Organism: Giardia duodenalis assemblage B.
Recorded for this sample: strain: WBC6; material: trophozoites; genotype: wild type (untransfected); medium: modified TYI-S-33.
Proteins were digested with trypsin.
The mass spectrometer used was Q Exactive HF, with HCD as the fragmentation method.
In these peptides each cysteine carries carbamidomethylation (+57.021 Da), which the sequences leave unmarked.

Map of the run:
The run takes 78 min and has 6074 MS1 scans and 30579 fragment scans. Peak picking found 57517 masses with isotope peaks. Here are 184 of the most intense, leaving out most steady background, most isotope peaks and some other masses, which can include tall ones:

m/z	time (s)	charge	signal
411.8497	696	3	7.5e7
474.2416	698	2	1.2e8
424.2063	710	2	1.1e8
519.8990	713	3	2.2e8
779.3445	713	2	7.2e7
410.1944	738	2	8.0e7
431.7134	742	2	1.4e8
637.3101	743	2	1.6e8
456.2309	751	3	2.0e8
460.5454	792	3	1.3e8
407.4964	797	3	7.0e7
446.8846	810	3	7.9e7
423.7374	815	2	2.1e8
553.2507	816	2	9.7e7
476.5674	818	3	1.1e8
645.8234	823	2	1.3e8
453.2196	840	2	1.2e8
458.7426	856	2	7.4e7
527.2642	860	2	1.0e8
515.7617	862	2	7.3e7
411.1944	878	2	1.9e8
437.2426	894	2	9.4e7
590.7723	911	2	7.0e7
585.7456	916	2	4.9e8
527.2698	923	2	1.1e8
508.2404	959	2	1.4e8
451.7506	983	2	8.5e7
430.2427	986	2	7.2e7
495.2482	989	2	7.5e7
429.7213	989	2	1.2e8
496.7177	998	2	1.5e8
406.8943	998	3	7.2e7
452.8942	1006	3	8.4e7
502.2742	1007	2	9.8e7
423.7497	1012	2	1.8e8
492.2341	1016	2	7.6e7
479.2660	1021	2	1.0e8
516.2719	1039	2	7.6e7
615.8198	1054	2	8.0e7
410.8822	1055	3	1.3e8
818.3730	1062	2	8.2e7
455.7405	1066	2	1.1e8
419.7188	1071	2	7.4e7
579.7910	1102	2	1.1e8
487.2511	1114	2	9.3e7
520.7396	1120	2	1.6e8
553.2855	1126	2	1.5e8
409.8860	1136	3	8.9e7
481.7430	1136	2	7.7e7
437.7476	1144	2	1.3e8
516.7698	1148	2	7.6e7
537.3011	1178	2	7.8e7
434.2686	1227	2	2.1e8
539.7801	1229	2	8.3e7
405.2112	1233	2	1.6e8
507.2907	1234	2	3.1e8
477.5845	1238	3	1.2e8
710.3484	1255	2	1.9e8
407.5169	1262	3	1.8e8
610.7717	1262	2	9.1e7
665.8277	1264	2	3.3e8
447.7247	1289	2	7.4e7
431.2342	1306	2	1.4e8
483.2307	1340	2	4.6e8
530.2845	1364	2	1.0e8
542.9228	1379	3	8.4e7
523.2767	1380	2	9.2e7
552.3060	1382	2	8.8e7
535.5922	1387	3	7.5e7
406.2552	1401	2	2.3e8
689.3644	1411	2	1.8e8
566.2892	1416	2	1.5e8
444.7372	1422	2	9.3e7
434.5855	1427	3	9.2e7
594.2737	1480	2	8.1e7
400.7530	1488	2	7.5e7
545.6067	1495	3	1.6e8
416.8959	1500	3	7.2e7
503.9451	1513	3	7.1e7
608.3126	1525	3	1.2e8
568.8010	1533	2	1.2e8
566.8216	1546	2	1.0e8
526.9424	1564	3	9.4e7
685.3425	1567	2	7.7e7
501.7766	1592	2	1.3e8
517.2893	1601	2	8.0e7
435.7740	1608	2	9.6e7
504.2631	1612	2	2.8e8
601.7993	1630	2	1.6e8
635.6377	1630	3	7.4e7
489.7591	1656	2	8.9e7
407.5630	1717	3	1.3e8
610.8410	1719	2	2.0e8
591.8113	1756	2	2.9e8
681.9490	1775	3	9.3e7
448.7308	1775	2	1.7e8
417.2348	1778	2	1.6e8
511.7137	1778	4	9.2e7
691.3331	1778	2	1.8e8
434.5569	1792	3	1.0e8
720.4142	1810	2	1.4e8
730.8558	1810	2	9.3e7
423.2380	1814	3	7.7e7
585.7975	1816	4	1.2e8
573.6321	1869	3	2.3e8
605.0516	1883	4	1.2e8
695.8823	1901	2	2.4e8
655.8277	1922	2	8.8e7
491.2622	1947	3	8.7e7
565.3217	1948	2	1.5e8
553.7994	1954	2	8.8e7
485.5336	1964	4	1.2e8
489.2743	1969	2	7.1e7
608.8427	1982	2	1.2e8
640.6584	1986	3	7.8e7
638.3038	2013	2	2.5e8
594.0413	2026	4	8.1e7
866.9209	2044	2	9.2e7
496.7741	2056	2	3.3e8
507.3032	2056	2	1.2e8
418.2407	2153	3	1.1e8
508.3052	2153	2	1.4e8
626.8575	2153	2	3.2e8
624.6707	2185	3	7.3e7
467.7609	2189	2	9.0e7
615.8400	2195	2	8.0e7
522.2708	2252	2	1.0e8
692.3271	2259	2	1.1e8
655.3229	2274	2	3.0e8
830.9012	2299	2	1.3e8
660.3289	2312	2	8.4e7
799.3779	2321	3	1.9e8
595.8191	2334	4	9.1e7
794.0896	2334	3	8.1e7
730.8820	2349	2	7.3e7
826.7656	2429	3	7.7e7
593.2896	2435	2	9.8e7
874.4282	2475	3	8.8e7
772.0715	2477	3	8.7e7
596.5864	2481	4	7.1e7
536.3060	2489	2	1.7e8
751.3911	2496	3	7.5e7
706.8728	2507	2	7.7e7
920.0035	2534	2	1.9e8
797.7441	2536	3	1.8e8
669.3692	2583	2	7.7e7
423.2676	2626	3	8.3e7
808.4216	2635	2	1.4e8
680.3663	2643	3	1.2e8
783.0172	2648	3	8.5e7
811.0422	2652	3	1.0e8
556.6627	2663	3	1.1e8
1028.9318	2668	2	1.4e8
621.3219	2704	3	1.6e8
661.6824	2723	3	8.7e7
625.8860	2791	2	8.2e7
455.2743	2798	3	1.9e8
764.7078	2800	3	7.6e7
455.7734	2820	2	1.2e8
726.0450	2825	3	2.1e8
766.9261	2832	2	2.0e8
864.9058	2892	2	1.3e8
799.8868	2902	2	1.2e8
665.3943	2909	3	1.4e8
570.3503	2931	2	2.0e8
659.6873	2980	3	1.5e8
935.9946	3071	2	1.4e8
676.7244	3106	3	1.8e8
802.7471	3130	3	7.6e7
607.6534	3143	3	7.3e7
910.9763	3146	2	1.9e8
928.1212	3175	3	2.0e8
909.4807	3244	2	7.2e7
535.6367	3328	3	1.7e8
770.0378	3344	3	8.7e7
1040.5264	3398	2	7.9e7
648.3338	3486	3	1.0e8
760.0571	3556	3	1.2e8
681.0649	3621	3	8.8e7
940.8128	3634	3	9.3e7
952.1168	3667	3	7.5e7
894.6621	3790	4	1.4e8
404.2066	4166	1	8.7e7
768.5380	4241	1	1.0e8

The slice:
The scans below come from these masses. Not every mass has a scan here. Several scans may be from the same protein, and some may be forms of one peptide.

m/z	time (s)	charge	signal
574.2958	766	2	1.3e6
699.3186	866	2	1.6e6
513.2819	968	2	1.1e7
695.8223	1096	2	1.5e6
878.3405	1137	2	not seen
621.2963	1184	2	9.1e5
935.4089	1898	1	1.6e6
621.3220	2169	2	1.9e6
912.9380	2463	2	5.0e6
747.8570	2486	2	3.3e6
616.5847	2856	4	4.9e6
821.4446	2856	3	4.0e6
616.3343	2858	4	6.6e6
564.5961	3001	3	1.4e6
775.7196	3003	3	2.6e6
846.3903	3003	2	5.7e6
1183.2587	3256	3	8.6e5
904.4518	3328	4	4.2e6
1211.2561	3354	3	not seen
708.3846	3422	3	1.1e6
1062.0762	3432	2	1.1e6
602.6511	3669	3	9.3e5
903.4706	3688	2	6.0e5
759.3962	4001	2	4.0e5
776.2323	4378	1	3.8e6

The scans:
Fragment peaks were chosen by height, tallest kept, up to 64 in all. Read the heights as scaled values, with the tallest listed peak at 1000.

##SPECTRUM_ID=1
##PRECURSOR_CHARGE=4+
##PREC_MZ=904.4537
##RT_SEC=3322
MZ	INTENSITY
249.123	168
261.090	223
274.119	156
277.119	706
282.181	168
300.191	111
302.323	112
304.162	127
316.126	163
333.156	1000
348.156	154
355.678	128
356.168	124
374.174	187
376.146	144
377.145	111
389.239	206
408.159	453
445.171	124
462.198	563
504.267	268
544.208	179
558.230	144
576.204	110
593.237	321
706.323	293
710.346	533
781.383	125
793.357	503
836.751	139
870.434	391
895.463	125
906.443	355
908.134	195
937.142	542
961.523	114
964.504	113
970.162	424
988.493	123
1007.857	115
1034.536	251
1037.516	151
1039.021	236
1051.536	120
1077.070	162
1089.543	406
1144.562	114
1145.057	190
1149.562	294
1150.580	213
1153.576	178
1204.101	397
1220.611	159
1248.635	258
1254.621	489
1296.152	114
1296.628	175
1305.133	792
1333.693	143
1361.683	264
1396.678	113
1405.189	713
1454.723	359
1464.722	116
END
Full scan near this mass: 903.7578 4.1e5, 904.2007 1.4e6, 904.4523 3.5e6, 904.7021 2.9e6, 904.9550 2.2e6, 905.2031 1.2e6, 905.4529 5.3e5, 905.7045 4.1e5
Peak annotations:
mz,ion
389.24,y3
504.27,y4
793.36,y7
906.44,y8
1034.54,y9
1149.56,y10
1248.64,y11
895.46,y16^2+
988.49,y18^2+
1039.02,y19^2+
1089.54,y20^2+
1153.58,y21^2+
1204.10,y22^2+
1254.62,y23^2+
836.75,y23^3+
1305.13,y24^2+
870.43,y24^3+
1361.68,y25^2+
908.13,y25^3+
1405.19,y26^2+
937.14,y26^3+
1007.86,y28^3+
1051.54,y29^3+
333.16,b3
462.20,b4
593.24,b5
706.32,b6
1454.72,b27^2+
970.16,b27^3+
1037.52,b29^3+
1144.56,y21-18^2+
1145.06,y21-17^2+
1296.15,y24-18^2+
1296.63,y24-17^2+
1396.68,y26-17^2+
316.13,b3-17
445.17,b4-17
576.20,b5-17
249.12,int FE-28
261.09,int EM
277.12,int FE
282.18,int IVS-18
300.19,int IVS
348.16,int AFE
374.17,int EMI
408.16,int FEM
Leading candidate: NAFEMIVSITTTQTTADKEGNIVDKISSDDLEK with an M+1 precursor
Probability: 0.90

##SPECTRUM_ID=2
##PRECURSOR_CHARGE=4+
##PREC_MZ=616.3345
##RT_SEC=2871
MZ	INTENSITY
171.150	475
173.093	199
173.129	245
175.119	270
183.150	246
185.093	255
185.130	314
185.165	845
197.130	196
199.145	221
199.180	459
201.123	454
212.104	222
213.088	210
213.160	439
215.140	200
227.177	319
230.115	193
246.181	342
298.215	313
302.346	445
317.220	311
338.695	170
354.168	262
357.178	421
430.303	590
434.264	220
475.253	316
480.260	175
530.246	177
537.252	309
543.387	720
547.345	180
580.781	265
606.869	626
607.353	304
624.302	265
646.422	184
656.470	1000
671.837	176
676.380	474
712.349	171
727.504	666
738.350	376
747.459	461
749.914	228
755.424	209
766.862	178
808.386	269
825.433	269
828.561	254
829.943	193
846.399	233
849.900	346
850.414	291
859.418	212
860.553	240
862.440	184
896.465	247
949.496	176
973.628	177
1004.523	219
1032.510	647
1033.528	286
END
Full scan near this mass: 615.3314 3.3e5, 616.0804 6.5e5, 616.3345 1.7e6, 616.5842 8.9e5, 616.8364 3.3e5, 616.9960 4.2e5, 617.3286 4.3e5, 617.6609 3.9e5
Peak annotations:
mz,ion
246.18,y2
317.22,y3
430.30,y4
543.39,y5
656.47,y6
727.50,y7
828.56,y8
213.16,b2
1032.51,b9
580.78,b10^2+
624.30,b11^2+
738.35,b13^2+
766.86,b14^2+
671.84,b12-18^2+
808.39,b15-18^2+
185.17,a2
298.22,int ALI
Leading candidate: VLLDHEHGMQSLDGTTALILAVK with an M+1 precursor
Probability: 0.99

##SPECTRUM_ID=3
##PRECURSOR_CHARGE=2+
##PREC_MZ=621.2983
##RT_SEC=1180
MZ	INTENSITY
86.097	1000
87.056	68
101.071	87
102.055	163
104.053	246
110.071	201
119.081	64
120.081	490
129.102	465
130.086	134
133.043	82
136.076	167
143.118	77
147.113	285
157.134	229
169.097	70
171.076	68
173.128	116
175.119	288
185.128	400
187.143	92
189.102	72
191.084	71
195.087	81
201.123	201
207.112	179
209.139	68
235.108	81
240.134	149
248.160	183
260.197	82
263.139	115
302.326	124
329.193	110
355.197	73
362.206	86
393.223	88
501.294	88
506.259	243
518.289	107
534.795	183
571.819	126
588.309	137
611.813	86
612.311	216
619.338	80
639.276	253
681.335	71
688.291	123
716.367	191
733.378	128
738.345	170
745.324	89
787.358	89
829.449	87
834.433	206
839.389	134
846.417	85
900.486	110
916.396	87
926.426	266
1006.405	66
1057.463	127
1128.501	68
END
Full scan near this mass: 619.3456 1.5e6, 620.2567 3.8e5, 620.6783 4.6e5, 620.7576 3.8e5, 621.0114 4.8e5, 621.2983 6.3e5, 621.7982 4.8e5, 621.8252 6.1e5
Peak annotations:
mz,ion
147.11,y1
639.28,y6
738.35,y7
839.39,y8
926.43,y9
1057.46,y10
1128.50,y11
185.13,b2
129.10,y1-18
130.09,y1-17
157.13,a2
86.10,L/I immonium
104.05,M immonium
133.04,C(cam) immonium
Leading candidate: IAMSTVGTCSSK
Probability: 0.99

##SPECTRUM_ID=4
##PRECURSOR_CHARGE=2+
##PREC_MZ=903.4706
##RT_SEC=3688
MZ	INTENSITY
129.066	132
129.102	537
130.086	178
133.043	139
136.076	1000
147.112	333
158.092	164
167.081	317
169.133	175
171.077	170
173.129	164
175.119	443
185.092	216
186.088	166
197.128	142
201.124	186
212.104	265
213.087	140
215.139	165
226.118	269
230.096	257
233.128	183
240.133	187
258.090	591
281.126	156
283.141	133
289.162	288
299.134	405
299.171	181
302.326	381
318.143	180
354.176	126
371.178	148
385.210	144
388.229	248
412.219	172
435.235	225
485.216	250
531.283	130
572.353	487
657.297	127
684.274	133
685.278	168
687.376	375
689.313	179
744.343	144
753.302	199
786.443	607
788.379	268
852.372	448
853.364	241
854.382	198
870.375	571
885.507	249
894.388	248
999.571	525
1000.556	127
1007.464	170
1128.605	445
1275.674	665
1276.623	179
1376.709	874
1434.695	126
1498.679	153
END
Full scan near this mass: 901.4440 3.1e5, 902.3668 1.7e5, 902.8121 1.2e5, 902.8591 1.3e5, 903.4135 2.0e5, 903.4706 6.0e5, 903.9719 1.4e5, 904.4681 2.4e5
Peak annotations:
mz,ion
175.12,y1
289.16,y2
388.23,y3
572.35,y5
687.38,y6
786.44,y7
885.51,y8
999.57,y9
1128.61,y10
1275.67,y11
1376.71,y12
129.07,b2
531.28,b6
158.09,y1-17
212.10,b3-18
299.13,b4-18
412.22,b5-18
385.21,int VVDA
Leading candidate: GATSLTFENVVDALVNR
Probability: 0.99

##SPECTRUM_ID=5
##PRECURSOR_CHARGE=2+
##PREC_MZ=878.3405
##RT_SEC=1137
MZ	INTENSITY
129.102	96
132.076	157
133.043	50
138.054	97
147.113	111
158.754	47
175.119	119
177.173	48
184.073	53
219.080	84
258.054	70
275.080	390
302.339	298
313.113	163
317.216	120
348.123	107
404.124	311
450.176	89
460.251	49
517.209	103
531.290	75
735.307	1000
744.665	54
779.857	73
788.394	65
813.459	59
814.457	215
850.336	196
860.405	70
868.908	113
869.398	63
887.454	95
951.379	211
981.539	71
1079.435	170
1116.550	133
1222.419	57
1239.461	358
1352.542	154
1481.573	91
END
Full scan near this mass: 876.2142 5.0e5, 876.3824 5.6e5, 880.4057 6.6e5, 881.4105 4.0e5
Peak annotations:
mz,ion
175.12,y1
450.18,y3
735.31,y6
850.34,y7
951.38,y8
1079.44,y9
1239.46,y10
1352.54,y11
1481.57,y12
275.08,b2
404.12,b3
517.21,b4
258.05,b2-17
133.04,C(cam) immonium
Leading candidate: NCELCQTDPSTCDR
Probability: 0.99

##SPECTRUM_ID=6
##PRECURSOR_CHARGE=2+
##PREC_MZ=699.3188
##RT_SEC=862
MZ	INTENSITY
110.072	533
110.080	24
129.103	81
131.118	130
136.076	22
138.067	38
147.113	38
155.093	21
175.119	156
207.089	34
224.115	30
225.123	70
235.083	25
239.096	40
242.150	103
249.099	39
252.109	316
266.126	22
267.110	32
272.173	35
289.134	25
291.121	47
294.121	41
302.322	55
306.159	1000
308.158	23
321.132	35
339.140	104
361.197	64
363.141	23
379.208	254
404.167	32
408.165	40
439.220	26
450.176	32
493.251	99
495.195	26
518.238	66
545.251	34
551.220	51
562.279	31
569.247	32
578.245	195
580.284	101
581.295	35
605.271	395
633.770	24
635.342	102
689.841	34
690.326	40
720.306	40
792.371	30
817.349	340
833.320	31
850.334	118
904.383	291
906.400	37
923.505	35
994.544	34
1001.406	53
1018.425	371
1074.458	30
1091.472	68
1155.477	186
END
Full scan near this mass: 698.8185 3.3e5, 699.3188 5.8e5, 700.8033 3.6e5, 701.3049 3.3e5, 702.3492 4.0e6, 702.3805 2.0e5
Peak annotations:
mz,ion
175.12,y1
306.16,y2
518.24,y4
605.27,y5
817.35,y7
904.38,y8
1018.43,y9
1155.48,y10
578.25,y10^2+
242.15,b2
379.21,b3
493.25,b4
580.28,b5
1091.47,b10
289.13,y2-17
1001.41,y9-17
225.12,b2-17
361.20,b3-18
224.12,int HN-28
252.11,int HN
266.13,int QH
321.13,int HNS-18
339.14,int HNS
110.07,H immonium
Leading candidate: LQHNSPDSPDMR with an M+1 precursor
Probability: 0.99

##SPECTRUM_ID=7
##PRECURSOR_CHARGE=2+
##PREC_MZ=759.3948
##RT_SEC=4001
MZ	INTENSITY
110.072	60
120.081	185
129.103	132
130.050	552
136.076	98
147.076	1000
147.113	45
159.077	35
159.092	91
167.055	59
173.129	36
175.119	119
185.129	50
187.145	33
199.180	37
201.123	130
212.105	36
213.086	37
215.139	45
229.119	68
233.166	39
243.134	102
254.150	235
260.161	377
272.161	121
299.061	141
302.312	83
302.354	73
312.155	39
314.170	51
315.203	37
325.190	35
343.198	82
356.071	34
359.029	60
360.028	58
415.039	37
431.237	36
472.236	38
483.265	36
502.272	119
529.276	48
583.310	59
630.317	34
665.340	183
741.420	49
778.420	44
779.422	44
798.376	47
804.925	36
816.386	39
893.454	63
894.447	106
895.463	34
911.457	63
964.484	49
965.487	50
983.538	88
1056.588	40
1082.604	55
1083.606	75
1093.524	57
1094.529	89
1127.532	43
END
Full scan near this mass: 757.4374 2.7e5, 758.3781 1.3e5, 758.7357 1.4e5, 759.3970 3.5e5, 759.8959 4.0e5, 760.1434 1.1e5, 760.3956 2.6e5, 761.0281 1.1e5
Peak annotations:
mz,ion
147.08,y1
260.16,y2
159.08,b2
272.16,b3
343.20,b4
529.28,b5
630.32,b6
816.39,b8
130.05,y1-17
243.13,y2-17
254.15,b3-18
325.19,b4-18
798.38,b8-18
911.46,b9-18
1127.53,b11-18
315.20,a4
173.13,int SL-28
185.13,int LA
187.15,int TL-28
201.12,int SL
215.14,int TL
314.17,int ALE
159.09,W immonium
Leading candidate: GTLAWTDALESLLQ
Probability: 0.99

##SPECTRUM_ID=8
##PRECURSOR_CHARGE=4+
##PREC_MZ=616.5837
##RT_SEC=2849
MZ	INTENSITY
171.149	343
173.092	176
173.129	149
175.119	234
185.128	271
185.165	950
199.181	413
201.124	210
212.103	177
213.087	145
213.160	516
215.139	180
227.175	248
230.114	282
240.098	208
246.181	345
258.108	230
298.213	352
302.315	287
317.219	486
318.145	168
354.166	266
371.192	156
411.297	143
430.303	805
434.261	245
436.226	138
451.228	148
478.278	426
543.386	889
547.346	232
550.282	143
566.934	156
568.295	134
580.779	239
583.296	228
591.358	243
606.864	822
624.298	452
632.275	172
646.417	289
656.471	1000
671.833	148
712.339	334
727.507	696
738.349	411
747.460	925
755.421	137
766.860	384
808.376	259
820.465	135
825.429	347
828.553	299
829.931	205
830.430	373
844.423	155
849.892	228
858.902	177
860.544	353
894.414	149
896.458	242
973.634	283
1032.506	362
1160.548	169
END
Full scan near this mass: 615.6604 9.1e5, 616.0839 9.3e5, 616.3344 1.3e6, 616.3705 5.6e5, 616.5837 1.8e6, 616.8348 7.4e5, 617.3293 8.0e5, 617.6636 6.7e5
Peak annotations:
mz,ion
246.18,y2
317.22,y3
430.30,y4
543.39,y5
656.47,y6
727.51,y7
828.55,y8
213.16,b2
844.42,b7
451.23,b8^2+
1160.55,b10
580.78,b10^2+
624.30,b11^2+
738.35,b13^2+
766.86,b14^2+
671.83,b12-18^2+
808.38,b15-18^2+
858.90,b16-18^2+
894.41,b17-18^2+
185.17,a2
173.09,int TA
173.13,int SL-28
185.13,int AL
199.18,int LL-28
201.12,int SL
227.18,int LL
298.21,int ALI
411.30,int ALIL
Leading candidate: VLLDHEHGMQSLDGTTALILAVK with an M+2 precursor
Probability: 0.99

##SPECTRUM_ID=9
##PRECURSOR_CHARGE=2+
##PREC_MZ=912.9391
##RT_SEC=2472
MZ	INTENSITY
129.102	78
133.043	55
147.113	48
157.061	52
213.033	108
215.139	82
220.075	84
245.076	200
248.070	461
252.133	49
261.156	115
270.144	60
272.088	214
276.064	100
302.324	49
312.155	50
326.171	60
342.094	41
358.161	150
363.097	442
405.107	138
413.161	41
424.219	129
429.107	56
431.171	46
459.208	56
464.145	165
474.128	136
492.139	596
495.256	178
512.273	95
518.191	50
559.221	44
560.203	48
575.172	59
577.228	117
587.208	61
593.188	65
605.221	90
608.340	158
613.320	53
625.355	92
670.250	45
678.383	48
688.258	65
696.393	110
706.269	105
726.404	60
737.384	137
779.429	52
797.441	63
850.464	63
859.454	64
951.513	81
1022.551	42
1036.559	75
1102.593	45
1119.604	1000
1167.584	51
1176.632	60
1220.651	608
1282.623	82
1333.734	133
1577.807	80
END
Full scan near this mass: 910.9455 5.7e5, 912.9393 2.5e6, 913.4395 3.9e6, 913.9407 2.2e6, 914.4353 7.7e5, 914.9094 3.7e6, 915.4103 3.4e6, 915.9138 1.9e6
Peak annotations:
mz,ion
147.11,y1
261.16,y2
424.22,y3
495.26,y4
608.34,y5
737.38,y6
850.46,y7
951.51,y8
1022.55,y9
1119.60,y10
1220.65,y11
1333.73,y12
1577.81,y14
248.07,b2
363.10,b3
492.14,b4
605.22,b5
706.27,b6
129.10,y1-18
474.13,b4-18
587.21,b5-18
688.26,b6-18
220.08,a2
464.15,a4
577.23,a5
215.14,int IT
245.08,int DE
252.13,int TPA-18
270.14,int TPA
276.06,int CD
358.16,int DEI
405.11,int CDE
459.21,int DEIT
512.27,int PATIE
518.19,int CDEI
625.36,int PATIEL
133.04,C(cam) immonium
Leading candidate: SCDEITPATIELAYNK
Probability: 0.99

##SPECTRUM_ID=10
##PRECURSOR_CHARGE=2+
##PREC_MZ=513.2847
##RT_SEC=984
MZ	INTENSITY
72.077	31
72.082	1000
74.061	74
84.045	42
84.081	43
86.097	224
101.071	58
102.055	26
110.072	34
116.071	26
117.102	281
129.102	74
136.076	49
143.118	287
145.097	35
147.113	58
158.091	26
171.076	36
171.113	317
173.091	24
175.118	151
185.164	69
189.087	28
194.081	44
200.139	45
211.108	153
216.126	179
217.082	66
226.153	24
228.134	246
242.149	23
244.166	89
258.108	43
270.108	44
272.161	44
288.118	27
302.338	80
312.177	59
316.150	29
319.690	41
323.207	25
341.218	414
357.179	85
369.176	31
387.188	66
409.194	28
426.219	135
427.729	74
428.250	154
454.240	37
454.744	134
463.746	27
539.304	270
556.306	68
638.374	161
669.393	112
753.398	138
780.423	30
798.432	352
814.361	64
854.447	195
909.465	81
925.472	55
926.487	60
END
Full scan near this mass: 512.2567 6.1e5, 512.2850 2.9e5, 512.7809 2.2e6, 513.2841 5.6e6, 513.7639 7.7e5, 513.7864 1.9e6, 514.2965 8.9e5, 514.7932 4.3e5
Peak annotations:
mz,ion
147.11,y1
244.17,y2
341.22,y3
428.25,y4
556.31,y5
669.39,y6
798.43,y7
926.49,y8
463.75,y8^2+
228.13,b2
357.18,b3
129.10,y1-18
226.15,y2-18
323.21,y3-18
780.42,y7-18
909.47,y8-17
454.74,y8-18^2+
211.11,b2-17
200.14,a2
242.15,int IQ
258.11,int QE
72.08,V immonium
84.05,E-18 immonium
84.08,K-17 immonium
86.10,L/I immonium
101.07,Q immonium
102.06,E immonium
Leading candidate: VQEIQSPPK
Probability: 0.99
Likely interfering peptide: VATDVINHR [z=2] - b2 171.11, y1 175.12, b3 272.16, y2 312.18, b4 387.19, y3 426.22, y4 539.30, y5 638.37, y6 753.40, y7 854.45

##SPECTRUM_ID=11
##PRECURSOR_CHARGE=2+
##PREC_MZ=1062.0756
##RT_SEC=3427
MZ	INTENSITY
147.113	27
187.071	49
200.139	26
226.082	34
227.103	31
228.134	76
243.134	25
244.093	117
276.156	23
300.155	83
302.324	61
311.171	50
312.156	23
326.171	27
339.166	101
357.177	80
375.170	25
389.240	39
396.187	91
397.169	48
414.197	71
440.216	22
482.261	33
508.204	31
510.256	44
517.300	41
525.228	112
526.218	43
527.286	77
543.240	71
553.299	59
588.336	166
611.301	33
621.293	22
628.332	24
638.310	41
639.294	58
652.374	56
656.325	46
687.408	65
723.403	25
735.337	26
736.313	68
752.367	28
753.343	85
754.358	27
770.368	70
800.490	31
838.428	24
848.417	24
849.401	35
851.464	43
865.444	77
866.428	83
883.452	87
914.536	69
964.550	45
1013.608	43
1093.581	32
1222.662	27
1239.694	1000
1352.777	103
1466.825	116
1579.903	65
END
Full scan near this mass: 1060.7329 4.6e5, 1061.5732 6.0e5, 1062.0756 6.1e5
Peak annotations:
mz,ion
147.11,y1
276.16,y2
389.24,y3
517.30,y4
588.34,y5
687.41,y6
800.49,y7
914.54,y8
1013.61,y9
1239.69,y11
1352.78,y12
1466.83,y13
1579.90,y14
244.09,b2
357.18,b3
414.20,b4
543.24,b5
656.33,b6
770.37,b7
883.45,b8
1222.66,y11-17
226.08,b2-18
339.17,b3-18
396.19,b4-18
397.17,b4-17
525.23,b5-18
526.22,b5-17
638.31,b6-18
639.29,b6-17
752.37,b7-18
753.34,b7-17
865.44,b8-18
866.43,b8-17
628.33,a6
187.07,int GE
200.14,int NL-28
227.10,int PE
228.13,int NL
243.13,int EL
300.16,int LGE
326.17,int PEV
440.22,int PEVN
553.30,int PEVNL
Leading candidate: ENLGELNIPEVNLVAQLEK with an M+1 precursor
Probability: 0.99

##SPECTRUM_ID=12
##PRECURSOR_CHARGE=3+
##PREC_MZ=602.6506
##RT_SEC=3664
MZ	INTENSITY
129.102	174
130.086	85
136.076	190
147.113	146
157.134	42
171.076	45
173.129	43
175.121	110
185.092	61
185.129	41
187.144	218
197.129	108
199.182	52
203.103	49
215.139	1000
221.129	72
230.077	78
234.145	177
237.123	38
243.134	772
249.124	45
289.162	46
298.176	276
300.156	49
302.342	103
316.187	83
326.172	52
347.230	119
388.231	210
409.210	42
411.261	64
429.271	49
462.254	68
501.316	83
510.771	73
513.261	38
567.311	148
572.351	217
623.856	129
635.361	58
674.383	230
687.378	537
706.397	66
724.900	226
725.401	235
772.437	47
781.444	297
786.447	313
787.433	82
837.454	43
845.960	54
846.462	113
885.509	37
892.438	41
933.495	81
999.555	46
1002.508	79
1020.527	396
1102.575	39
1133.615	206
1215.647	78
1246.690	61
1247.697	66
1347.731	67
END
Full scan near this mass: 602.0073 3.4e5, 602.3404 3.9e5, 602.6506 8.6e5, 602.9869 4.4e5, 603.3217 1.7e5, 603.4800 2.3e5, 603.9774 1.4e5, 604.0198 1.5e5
The same neutral mass as scan 4, at another charge and at about the same time. Recurring here: that scan's y1, y2, y3, y5, y6, y7, y8 and y9.
Peak annotations:
mz,ion
175.12,y1
289.16,y2
388.23,y3
501.32,y4
572.35,y5
687.38,y6
786.45,y7
885.51,y8
999.56,y9
Leading candidate: GATSLTFENVVDALVNR
Probability: 0.99

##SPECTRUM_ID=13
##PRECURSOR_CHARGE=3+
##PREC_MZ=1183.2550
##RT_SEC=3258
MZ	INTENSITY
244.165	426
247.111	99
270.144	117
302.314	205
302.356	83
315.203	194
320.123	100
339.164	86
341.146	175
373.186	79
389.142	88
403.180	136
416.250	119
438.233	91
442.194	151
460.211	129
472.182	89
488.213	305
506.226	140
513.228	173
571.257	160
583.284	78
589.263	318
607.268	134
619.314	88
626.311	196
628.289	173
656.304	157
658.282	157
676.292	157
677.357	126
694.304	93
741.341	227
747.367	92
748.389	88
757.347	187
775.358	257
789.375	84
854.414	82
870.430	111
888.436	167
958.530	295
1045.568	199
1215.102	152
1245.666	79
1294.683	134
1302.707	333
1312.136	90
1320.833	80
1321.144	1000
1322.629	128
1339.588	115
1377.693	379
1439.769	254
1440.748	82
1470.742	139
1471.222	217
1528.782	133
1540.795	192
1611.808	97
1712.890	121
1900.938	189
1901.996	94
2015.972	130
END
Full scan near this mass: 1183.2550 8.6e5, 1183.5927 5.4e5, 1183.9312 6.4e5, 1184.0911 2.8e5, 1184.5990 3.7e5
Peak annotations:
mz,ion
244.17,y2
315.20,y3
416.25,y4
677.36,y6
748.39,y7
958.53,y9
1045.57,y10
1245.67,y12
1302.71,y13
1439.77,y14
1540.80,y15
1611.81,y16
1712.89,y17
1900.94,y19
2015.97,y20
1215.10,y24^2+
1321.14,y26^2+
1377.69,y27^2+
1470.74,y29^2+
403.18,b4
460.21,b5
607.27,b6
694.30,b7
1312.14,y26-18^2+
270.14,b3-18
442.19,b5-18
589.26,b6-18
676.29,b7-18
775.36,b8-18
888.44,b9-18
320.12,int DGF
513.23,int PDSNV
626.31,int PDSNVI
Leading candidate: TSVDGFSVLPDSNVIDSTTATHGSLSPLANFTAPK with an M+1 precursor
Probability: 0.99

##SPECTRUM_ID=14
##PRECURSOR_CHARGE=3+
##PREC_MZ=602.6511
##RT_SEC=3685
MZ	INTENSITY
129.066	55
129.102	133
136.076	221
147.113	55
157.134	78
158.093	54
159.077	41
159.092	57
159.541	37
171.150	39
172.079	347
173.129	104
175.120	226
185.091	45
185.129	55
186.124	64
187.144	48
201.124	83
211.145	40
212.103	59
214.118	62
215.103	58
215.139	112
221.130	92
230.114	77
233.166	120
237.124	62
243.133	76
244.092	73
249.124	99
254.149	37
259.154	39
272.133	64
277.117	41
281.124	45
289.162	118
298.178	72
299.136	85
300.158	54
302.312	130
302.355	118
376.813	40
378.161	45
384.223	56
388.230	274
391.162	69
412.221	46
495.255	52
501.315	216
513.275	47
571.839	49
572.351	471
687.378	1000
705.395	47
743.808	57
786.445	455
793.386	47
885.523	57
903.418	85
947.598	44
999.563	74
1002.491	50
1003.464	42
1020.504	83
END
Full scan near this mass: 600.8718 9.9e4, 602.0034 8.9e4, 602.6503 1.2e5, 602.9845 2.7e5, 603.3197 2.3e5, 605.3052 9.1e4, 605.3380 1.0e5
Same precursor as scan 12 and at about the same time. Recurring here: scan 12's y2, y3, y4, y5, y6, y7, y8 and y9.
Peak annotations:
mz,ion
175.12,y1
289.16,y2
388.23,y3
501.32,y4
572.35,y5
687.38,y6
786.45,y7
885.52,y8
999.56,y9
129.07,b2
230.11,b3
1020.50,b10
158.09,y1-17
272.13,y2-17
212.10,b3-18
299.14,b4-18
412.22,b5-18
513.28,b6-18
903.42,b9-18
1002.49,b10-18
1003.46,b10-17
157.13,int AL-28
173.13,int SL-28
185.13,int AL
186.12,int NV-28
187.14,int LT-28
201.12,int SL
214.12,int NV
215.10,int VD
215.14,int LT
221.13,int TF-28
244.09,int EN
249.12,int TF
277.12,int FE
300.16,int DAL
391.16,int FEN
Leading candidate: GATSLTFENVVDALVNR
Probability: 0.99

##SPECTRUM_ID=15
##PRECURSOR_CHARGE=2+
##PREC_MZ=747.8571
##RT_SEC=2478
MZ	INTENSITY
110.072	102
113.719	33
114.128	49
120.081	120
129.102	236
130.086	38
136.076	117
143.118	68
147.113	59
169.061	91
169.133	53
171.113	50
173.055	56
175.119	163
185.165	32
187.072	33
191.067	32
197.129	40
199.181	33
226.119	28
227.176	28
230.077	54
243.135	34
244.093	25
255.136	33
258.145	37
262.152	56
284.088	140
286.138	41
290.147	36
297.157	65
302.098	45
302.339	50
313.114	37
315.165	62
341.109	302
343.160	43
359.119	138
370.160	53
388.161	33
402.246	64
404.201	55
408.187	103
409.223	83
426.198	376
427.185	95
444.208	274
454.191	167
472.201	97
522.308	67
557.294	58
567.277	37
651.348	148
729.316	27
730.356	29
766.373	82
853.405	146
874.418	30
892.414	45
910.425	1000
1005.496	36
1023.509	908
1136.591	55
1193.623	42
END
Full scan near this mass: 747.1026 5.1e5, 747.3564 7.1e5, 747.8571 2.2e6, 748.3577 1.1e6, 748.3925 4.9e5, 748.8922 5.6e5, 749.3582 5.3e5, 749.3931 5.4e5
Peak annotations:
mz,ion
175.12,y1
262.15,y2
409.22,y3
522.31,y4
651.35,y5
766.37,y6
853.41,y7
910.43,y8
1023.51,y9
1136.59,y10
1193.62,y11
187.07,b2
302.10,b3
359.12,b4
472.20,b5
892.41,y8-18
1005.50,y9-18
169.06,b2-18
284.09,b3-18
341.11,b4-18
454.19,b5-18
567.28,b6-18
444.21,a5
143.12,int GI-28
171.11,int GI
173.06,int GD
199.18,int IL-28
227.18,int IL
230.08,int GDG
243.14,int EI
258.15,int LGS
286.14,int DGI
343.16,int GDGI
120.08,F immonium
Leading candidate: EGDGILGSDEIFSR
Probability: 0.99

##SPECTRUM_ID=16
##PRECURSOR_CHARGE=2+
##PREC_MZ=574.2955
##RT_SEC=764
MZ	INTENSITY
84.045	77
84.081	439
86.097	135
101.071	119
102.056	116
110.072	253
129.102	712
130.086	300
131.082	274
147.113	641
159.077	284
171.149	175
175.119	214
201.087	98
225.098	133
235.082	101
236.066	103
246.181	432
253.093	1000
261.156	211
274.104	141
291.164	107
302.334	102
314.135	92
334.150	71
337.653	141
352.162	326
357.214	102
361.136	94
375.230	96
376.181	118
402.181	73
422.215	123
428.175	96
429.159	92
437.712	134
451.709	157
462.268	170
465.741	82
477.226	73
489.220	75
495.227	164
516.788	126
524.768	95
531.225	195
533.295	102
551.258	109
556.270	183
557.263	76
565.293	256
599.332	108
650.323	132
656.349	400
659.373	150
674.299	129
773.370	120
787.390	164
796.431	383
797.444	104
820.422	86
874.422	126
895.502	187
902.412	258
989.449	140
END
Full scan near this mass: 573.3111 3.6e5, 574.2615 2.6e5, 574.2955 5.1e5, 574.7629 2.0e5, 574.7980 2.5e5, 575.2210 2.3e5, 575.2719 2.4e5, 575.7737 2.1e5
Peak annotations:
mz,ion
147.11,y1
246.18,y2
659.37,y6
796.43,y7
895.50,y8
516.79,y9^2+
253.09,b2
352.16,b3
489.22,b4
674.30,b6
337.65,b6^2+
773.37,b7
902.41,b8
451.71,b8^2+
129.10,y1-18
130.09,y1-17
357.21,y3-18
235.08,b2-18
334.15,b3-18
225.10,a2
874.42,a8
565.29,precursor-18^2+
422.22,int VHNA
84.05,E-18 immonium
84.08,K-17 immonium
102.06,E immonium
110.07,H immonium
Leading candidate: DHVHNAVEVK
Probability: 0.99

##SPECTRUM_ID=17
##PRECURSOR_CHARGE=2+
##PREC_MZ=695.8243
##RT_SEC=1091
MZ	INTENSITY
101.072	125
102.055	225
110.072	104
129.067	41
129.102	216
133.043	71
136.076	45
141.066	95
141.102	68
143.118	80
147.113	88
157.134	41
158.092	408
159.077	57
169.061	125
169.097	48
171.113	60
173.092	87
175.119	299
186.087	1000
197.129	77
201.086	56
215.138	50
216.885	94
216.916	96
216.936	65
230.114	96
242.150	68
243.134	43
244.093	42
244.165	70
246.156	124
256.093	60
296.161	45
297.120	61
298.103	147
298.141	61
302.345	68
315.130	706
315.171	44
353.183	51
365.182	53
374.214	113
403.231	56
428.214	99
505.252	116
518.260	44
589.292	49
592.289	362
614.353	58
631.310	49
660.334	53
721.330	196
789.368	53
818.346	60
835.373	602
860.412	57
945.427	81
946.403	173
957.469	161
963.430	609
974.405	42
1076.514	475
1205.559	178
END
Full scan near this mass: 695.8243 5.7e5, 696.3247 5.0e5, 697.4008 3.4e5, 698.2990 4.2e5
Peak annotations:
mz,ion
175.12,y1
246.16,y2
374.21,y3
505.25,y4
592.29,y5
721.33,y6
835.37,y7
963.43,y8
1076.51,y9
1205.56,y10
186.09,b2
315.13,b3
428.21,b4
818.35,y7-17
945.43,y8-18
946.40,y8-17
169.06,b2-17
297.12,b3-18
298.10,b3-17
158.09,a2
173.09,int AE-28
201.09,int AE
215.14,int EL-28
242.15,int LQ
243.13,int EL
244.09,int NE
101.07,Q immonium
102.06,E immonium
Leading candidate: NAELQNESMQAR
Probability: 0.99
Likely interfering peptide: GVVHCTQCNAPAEAADANAK [z=3] - y1 147.11, y4 403.23, y5 518.26, y6 589.29, y7 660.33, y8 789.37, y9 860.41, y10 957.47

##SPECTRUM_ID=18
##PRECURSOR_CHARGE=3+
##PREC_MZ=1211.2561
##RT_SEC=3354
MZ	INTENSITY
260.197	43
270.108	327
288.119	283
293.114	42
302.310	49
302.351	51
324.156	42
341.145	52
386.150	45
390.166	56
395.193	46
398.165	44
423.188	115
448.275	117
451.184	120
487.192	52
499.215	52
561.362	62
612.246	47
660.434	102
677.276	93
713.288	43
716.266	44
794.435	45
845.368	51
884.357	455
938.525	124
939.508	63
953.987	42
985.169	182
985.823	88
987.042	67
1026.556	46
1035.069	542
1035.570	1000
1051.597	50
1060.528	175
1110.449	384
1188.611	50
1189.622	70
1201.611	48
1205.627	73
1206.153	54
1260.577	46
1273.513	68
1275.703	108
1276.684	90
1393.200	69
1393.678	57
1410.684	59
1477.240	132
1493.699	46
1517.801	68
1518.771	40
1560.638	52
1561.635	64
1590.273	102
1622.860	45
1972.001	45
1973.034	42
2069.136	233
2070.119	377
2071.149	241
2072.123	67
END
Peak annotations:
mz,ion
260.20,y2
448.28,y4
561.36,y5
660.43,y6
938.53,y8
1051.60,y9
1275.70,y11
1517.80,y13
1973.03,y18
987.04,y18^2+
2070.12,y19
1035.57,y19^2+
1205.63,y22^2+
1393.20,y26^2+
1477.24,y28^2+
1590.27,y30^2+
288.12,b3
451.18,b4
677.28,b6
845.37,b8
1560.64,b15
1026.56,y19-18^2+
270.11,b3-18
423.19,a4
293.11,int EY
324.16,int PEP
341.15,int PQD
386.15,int PAGC
390.17,int EYP
395.19,int PEPA
612.25,int PEPAGC
1561.64,b15 isotope
Leading candidate: ASEYPEPAGCTGPQDPPGTTVQ(+0.98)ISHIYDVLSTIK with an M+2 precursor
Probability: 0.85

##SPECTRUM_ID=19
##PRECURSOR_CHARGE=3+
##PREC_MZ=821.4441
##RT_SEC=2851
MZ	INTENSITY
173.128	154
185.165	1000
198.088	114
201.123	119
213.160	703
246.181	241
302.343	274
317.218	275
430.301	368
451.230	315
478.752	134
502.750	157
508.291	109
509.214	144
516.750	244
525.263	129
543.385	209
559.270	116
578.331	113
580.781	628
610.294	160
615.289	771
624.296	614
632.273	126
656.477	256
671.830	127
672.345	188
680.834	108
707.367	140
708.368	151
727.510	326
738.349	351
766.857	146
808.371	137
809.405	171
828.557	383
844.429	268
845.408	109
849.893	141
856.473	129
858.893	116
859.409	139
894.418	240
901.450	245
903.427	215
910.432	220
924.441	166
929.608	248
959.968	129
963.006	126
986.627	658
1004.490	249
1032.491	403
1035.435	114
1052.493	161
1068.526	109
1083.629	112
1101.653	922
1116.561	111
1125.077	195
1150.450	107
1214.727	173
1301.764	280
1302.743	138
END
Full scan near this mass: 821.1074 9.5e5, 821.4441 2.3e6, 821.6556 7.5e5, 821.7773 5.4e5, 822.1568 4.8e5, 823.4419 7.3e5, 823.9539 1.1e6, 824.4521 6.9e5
Peak annotations:
mz,ion
246.18,y2
317.22,y3
430.30,y4
543.39,y5
656.48,y6
727.51,y7
828.56,y8
929.61,y9
986.63,y10
1101.65,y11
1214.73,y12
1301.76,y13
1068.53,y20^2+
1125.08,y21^2+
213.16,b2
578.33,b5
707.37,b6
844.43,b7
901.45,b8
451.23,b8^2+
1032.49,b9
516.75,b9^2+
580.78,b10^2+
624.30,b11^2+
680.83,b12^2+
738.35,b13^2+
766.86,b14^2+
903.43,b17^2+
959.97,b18^2+
1083.63,y11-18
1116.56,y21-17^2+
615.29,b11-18^2+
671.83,b12-18^2+
808.37,b15-18^2+
858.89,b16-18^2+
894.42,b17-18^2+
185.17,a2
1004.49,a9
173.13,int SL-28
201.12,int SL
708.37,b6 isotope
Leading candidate: VLLDHEHGMQSLDGTTALILAVK with an M+1 precursor
Probability: 0.99

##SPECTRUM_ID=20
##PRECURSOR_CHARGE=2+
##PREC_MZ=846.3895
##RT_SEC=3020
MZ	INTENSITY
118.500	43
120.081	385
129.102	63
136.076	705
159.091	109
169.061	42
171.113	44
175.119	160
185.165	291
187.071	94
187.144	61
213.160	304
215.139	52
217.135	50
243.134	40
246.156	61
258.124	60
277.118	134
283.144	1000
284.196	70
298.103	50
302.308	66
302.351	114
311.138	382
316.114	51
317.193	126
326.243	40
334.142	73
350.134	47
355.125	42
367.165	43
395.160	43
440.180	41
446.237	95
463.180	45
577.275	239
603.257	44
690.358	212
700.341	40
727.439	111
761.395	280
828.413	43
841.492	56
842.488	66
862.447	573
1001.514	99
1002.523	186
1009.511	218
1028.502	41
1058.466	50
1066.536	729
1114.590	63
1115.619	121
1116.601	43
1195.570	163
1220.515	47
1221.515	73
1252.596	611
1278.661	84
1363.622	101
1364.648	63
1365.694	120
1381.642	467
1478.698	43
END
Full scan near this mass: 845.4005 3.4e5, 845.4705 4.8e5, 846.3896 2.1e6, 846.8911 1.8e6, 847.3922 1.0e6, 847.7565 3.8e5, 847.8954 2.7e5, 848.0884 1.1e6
Peak annotations:
mz,ion
175.12,y1
246.16,y2
317.19,y3
446.24,y4
577.28,y5
690.36,y6
761.40,y7
862.45,y8
1009.51,y9
1066.54,y10
1195.57,y11
1252.60,y12
1381.64,y13
311.14,b2
440.18,b3
1363.62,y13-18
283.14,a2
169.06,int EG-18
187.07,int EG
277.12,int FE
298.10,int EGE-18
316.11,int EGE
334.14,int FEG
463.18,int FEGE
120.08,F immonium
136.08,Y immonium
Leading candidate: YFEGEGFTALMEAAR
Probability: 0.99

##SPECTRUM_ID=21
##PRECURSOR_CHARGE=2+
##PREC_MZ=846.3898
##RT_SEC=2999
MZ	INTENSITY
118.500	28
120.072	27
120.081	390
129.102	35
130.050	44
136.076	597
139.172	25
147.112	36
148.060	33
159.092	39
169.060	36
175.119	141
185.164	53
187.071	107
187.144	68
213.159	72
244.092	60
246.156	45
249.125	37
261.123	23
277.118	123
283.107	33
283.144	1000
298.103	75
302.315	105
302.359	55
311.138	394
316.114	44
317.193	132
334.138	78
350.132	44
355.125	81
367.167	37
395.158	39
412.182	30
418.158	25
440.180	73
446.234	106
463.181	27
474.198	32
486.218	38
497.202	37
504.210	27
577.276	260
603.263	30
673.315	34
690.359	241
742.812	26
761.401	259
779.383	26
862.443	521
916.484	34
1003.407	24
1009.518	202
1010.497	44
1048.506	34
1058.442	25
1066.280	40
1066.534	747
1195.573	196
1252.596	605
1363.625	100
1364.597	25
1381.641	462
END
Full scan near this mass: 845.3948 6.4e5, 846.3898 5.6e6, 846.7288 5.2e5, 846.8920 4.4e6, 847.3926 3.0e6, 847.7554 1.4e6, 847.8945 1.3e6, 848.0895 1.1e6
The same precursor as scan 20 and at about the same time. Recurring here: that scan's y6, y7, y8, y9, y10, y11, y12 and y13.
Peak annotations:
mz,ion
175.12,y1
246.16,y2
317.19,y3
446.23,y4
577.28,y5
690.36,y6
761.40,y7
862.44,y8
1009.52,y9
1066.53,y10
1195.57,y11
1252.60,y12
1381.64,y13
311.14,b2
440.18,b3
497.20,b4
1363.63,y13-18
283.14,a2
412.18,a3
169.06,int EG-18
187.07,int EG
244.09,int GEG
249.13,int FT
277.12,int FE
298.10,int EGE-18
316.11,int EGE
334.14,int FEG
463.18,int FEGE
120.08,F immonium
136.08,Y immonium
Leading candidate: YFEGEGFTALMEAAR
Probability: 0.99

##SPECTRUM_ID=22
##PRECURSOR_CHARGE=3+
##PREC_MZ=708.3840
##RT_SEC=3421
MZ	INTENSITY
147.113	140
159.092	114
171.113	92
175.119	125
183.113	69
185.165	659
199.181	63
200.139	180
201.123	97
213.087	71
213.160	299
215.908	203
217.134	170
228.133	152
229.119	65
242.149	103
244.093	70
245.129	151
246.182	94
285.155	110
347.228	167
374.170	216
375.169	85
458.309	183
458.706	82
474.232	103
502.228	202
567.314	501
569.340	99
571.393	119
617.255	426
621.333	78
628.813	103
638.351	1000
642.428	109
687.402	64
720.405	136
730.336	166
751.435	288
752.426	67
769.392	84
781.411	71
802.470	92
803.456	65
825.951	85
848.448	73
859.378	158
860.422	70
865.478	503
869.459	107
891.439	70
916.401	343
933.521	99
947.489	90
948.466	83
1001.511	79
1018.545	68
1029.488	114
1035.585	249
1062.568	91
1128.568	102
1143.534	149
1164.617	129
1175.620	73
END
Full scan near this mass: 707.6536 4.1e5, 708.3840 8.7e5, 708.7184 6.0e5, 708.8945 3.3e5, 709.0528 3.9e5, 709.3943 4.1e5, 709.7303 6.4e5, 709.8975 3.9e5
Peak annotations: nothing assigned
Leading candidate: unassigned

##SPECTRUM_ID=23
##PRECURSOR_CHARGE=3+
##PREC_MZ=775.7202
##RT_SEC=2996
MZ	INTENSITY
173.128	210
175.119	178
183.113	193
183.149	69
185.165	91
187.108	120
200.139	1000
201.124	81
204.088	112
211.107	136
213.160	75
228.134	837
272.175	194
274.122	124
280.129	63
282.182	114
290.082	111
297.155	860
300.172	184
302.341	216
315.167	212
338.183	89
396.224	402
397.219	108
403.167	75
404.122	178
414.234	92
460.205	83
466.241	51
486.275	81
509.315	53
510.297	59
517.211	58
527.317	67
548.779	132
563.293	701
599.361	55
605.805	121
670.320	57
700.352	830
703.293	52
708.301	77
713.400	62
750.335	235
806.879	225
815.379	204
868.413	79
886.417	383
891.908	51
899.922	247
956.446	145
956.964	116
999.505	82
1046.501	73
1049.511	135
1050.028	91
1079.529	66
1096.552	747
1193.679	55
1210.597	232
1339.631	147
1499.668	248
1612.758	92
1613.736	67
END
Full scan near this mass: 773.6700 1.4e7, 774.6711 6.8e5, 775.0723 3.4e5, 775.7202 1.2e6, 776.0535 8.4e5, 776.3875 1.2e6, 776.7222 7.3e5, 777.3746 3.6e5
Peak annotations:
mz,ion
175.12,y1
338.18,y2
466.24,y3
563.29,y4
700.35,y5
815.38,y6
886.42,y7
999.51,y8
1096.55,y9
548.78,y9^2+
1210.60,y10
605.81,y10^2+
1339.63,y11
670.32,y11^2+
1499.67,y12
750.34,y12^2+
1612.76,y13
806.88,y13^2+
899.92,y14^2+
1049.51,y17^2+
228.13,b2
315.17,b3
414.23,b4
527.32,b5
713.40,b6
868.41,y7-18
1079.53,y9-17
211.11,b2-17
297.16,b3-18
396.22,b4-18
509.32,b5-18
510.30,b5-17
200.14,a2
173.13,int LS-28
183.11,int LS-18
185.17,int VL-28
187.11,int SV
201.12,int LS
213.16,int VL
272.18,int LW-28
274.12,int LC
282.18,int PIA
290.08,int CE
300.17,int LW
403.17,int LCE
404.12,int CEN
460.21,int WLC
486.28,int SVLW
517.21,int LCEN
Leading candidate: NLSVLWLCENPIADHPQYR
Probability: 0.99

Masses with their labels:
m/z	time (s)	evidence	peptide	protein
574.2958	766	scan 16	DHVHNAVEVK	-
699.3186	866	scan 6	LQHNSPDSPDMR with an M+1 precursor	-
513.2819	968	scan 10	VQEIQSPPK	-
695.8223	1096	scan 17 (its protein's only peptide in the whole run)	NAELQNESMQAR	Uncharacterized protein (A0A132P063) (rests on one peptide)
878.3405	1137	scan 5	NCELCQTDPSTCDR	-
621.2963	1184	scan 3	IAMSTVGTCSSK	-
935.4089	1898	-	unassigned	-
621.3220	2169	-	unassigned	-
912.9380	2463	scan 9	SCDEITPATIELAYNK	-
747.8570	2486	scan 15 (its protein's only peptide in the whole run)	EGDGILGSDEIFSR	Transporter/ MFS family protein/MDR protein-like protein (A0A132P0P7) (rests on one peptide)
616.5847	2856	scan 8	VLLDHEHGMQSLDGTTALILAVK with an M+2 precursor	-
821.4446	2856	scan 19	VLLDHEHGMQSLDGTTALILAVK with an M+1 precursor	-
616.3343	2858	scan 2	VLLDHEHGMQSLDGTTALILAVK with an M+1 precursor	-
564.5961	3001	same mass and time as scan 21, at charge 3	YFEGEGFTALMEAAR	-
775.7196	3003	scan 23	NLSVLWLCENPIADHPQYR	-
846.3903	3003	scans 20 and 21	YFEGEGFTALMEAAR	-
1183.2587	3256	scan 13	TSVDGFSVLPDSNVIDSTTATHGSLSPLANFTAPK with an M+1 precursor	-
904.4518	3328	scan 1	NAFEMIVSITTTQTTADKEGNIVDKISSDDLEK with an M+1 precursor	-
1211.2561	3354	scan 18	ASEYPEPAGCTGPQDPPGTTVQ(+0.98)ISHIYDVLSTIK with an M+2 precursor	-
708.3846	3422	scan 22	unassigned	-
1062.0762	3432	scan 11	ENLGELNIPEVNLVAQLEK with an M+1 precursor	-
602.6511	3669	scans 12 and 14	GATSLTFENVVDALVNR	-
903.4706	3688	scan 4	GATSLTFENVVDALVNR	-
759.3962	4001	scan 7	GTLAWTDALESLLQ	-
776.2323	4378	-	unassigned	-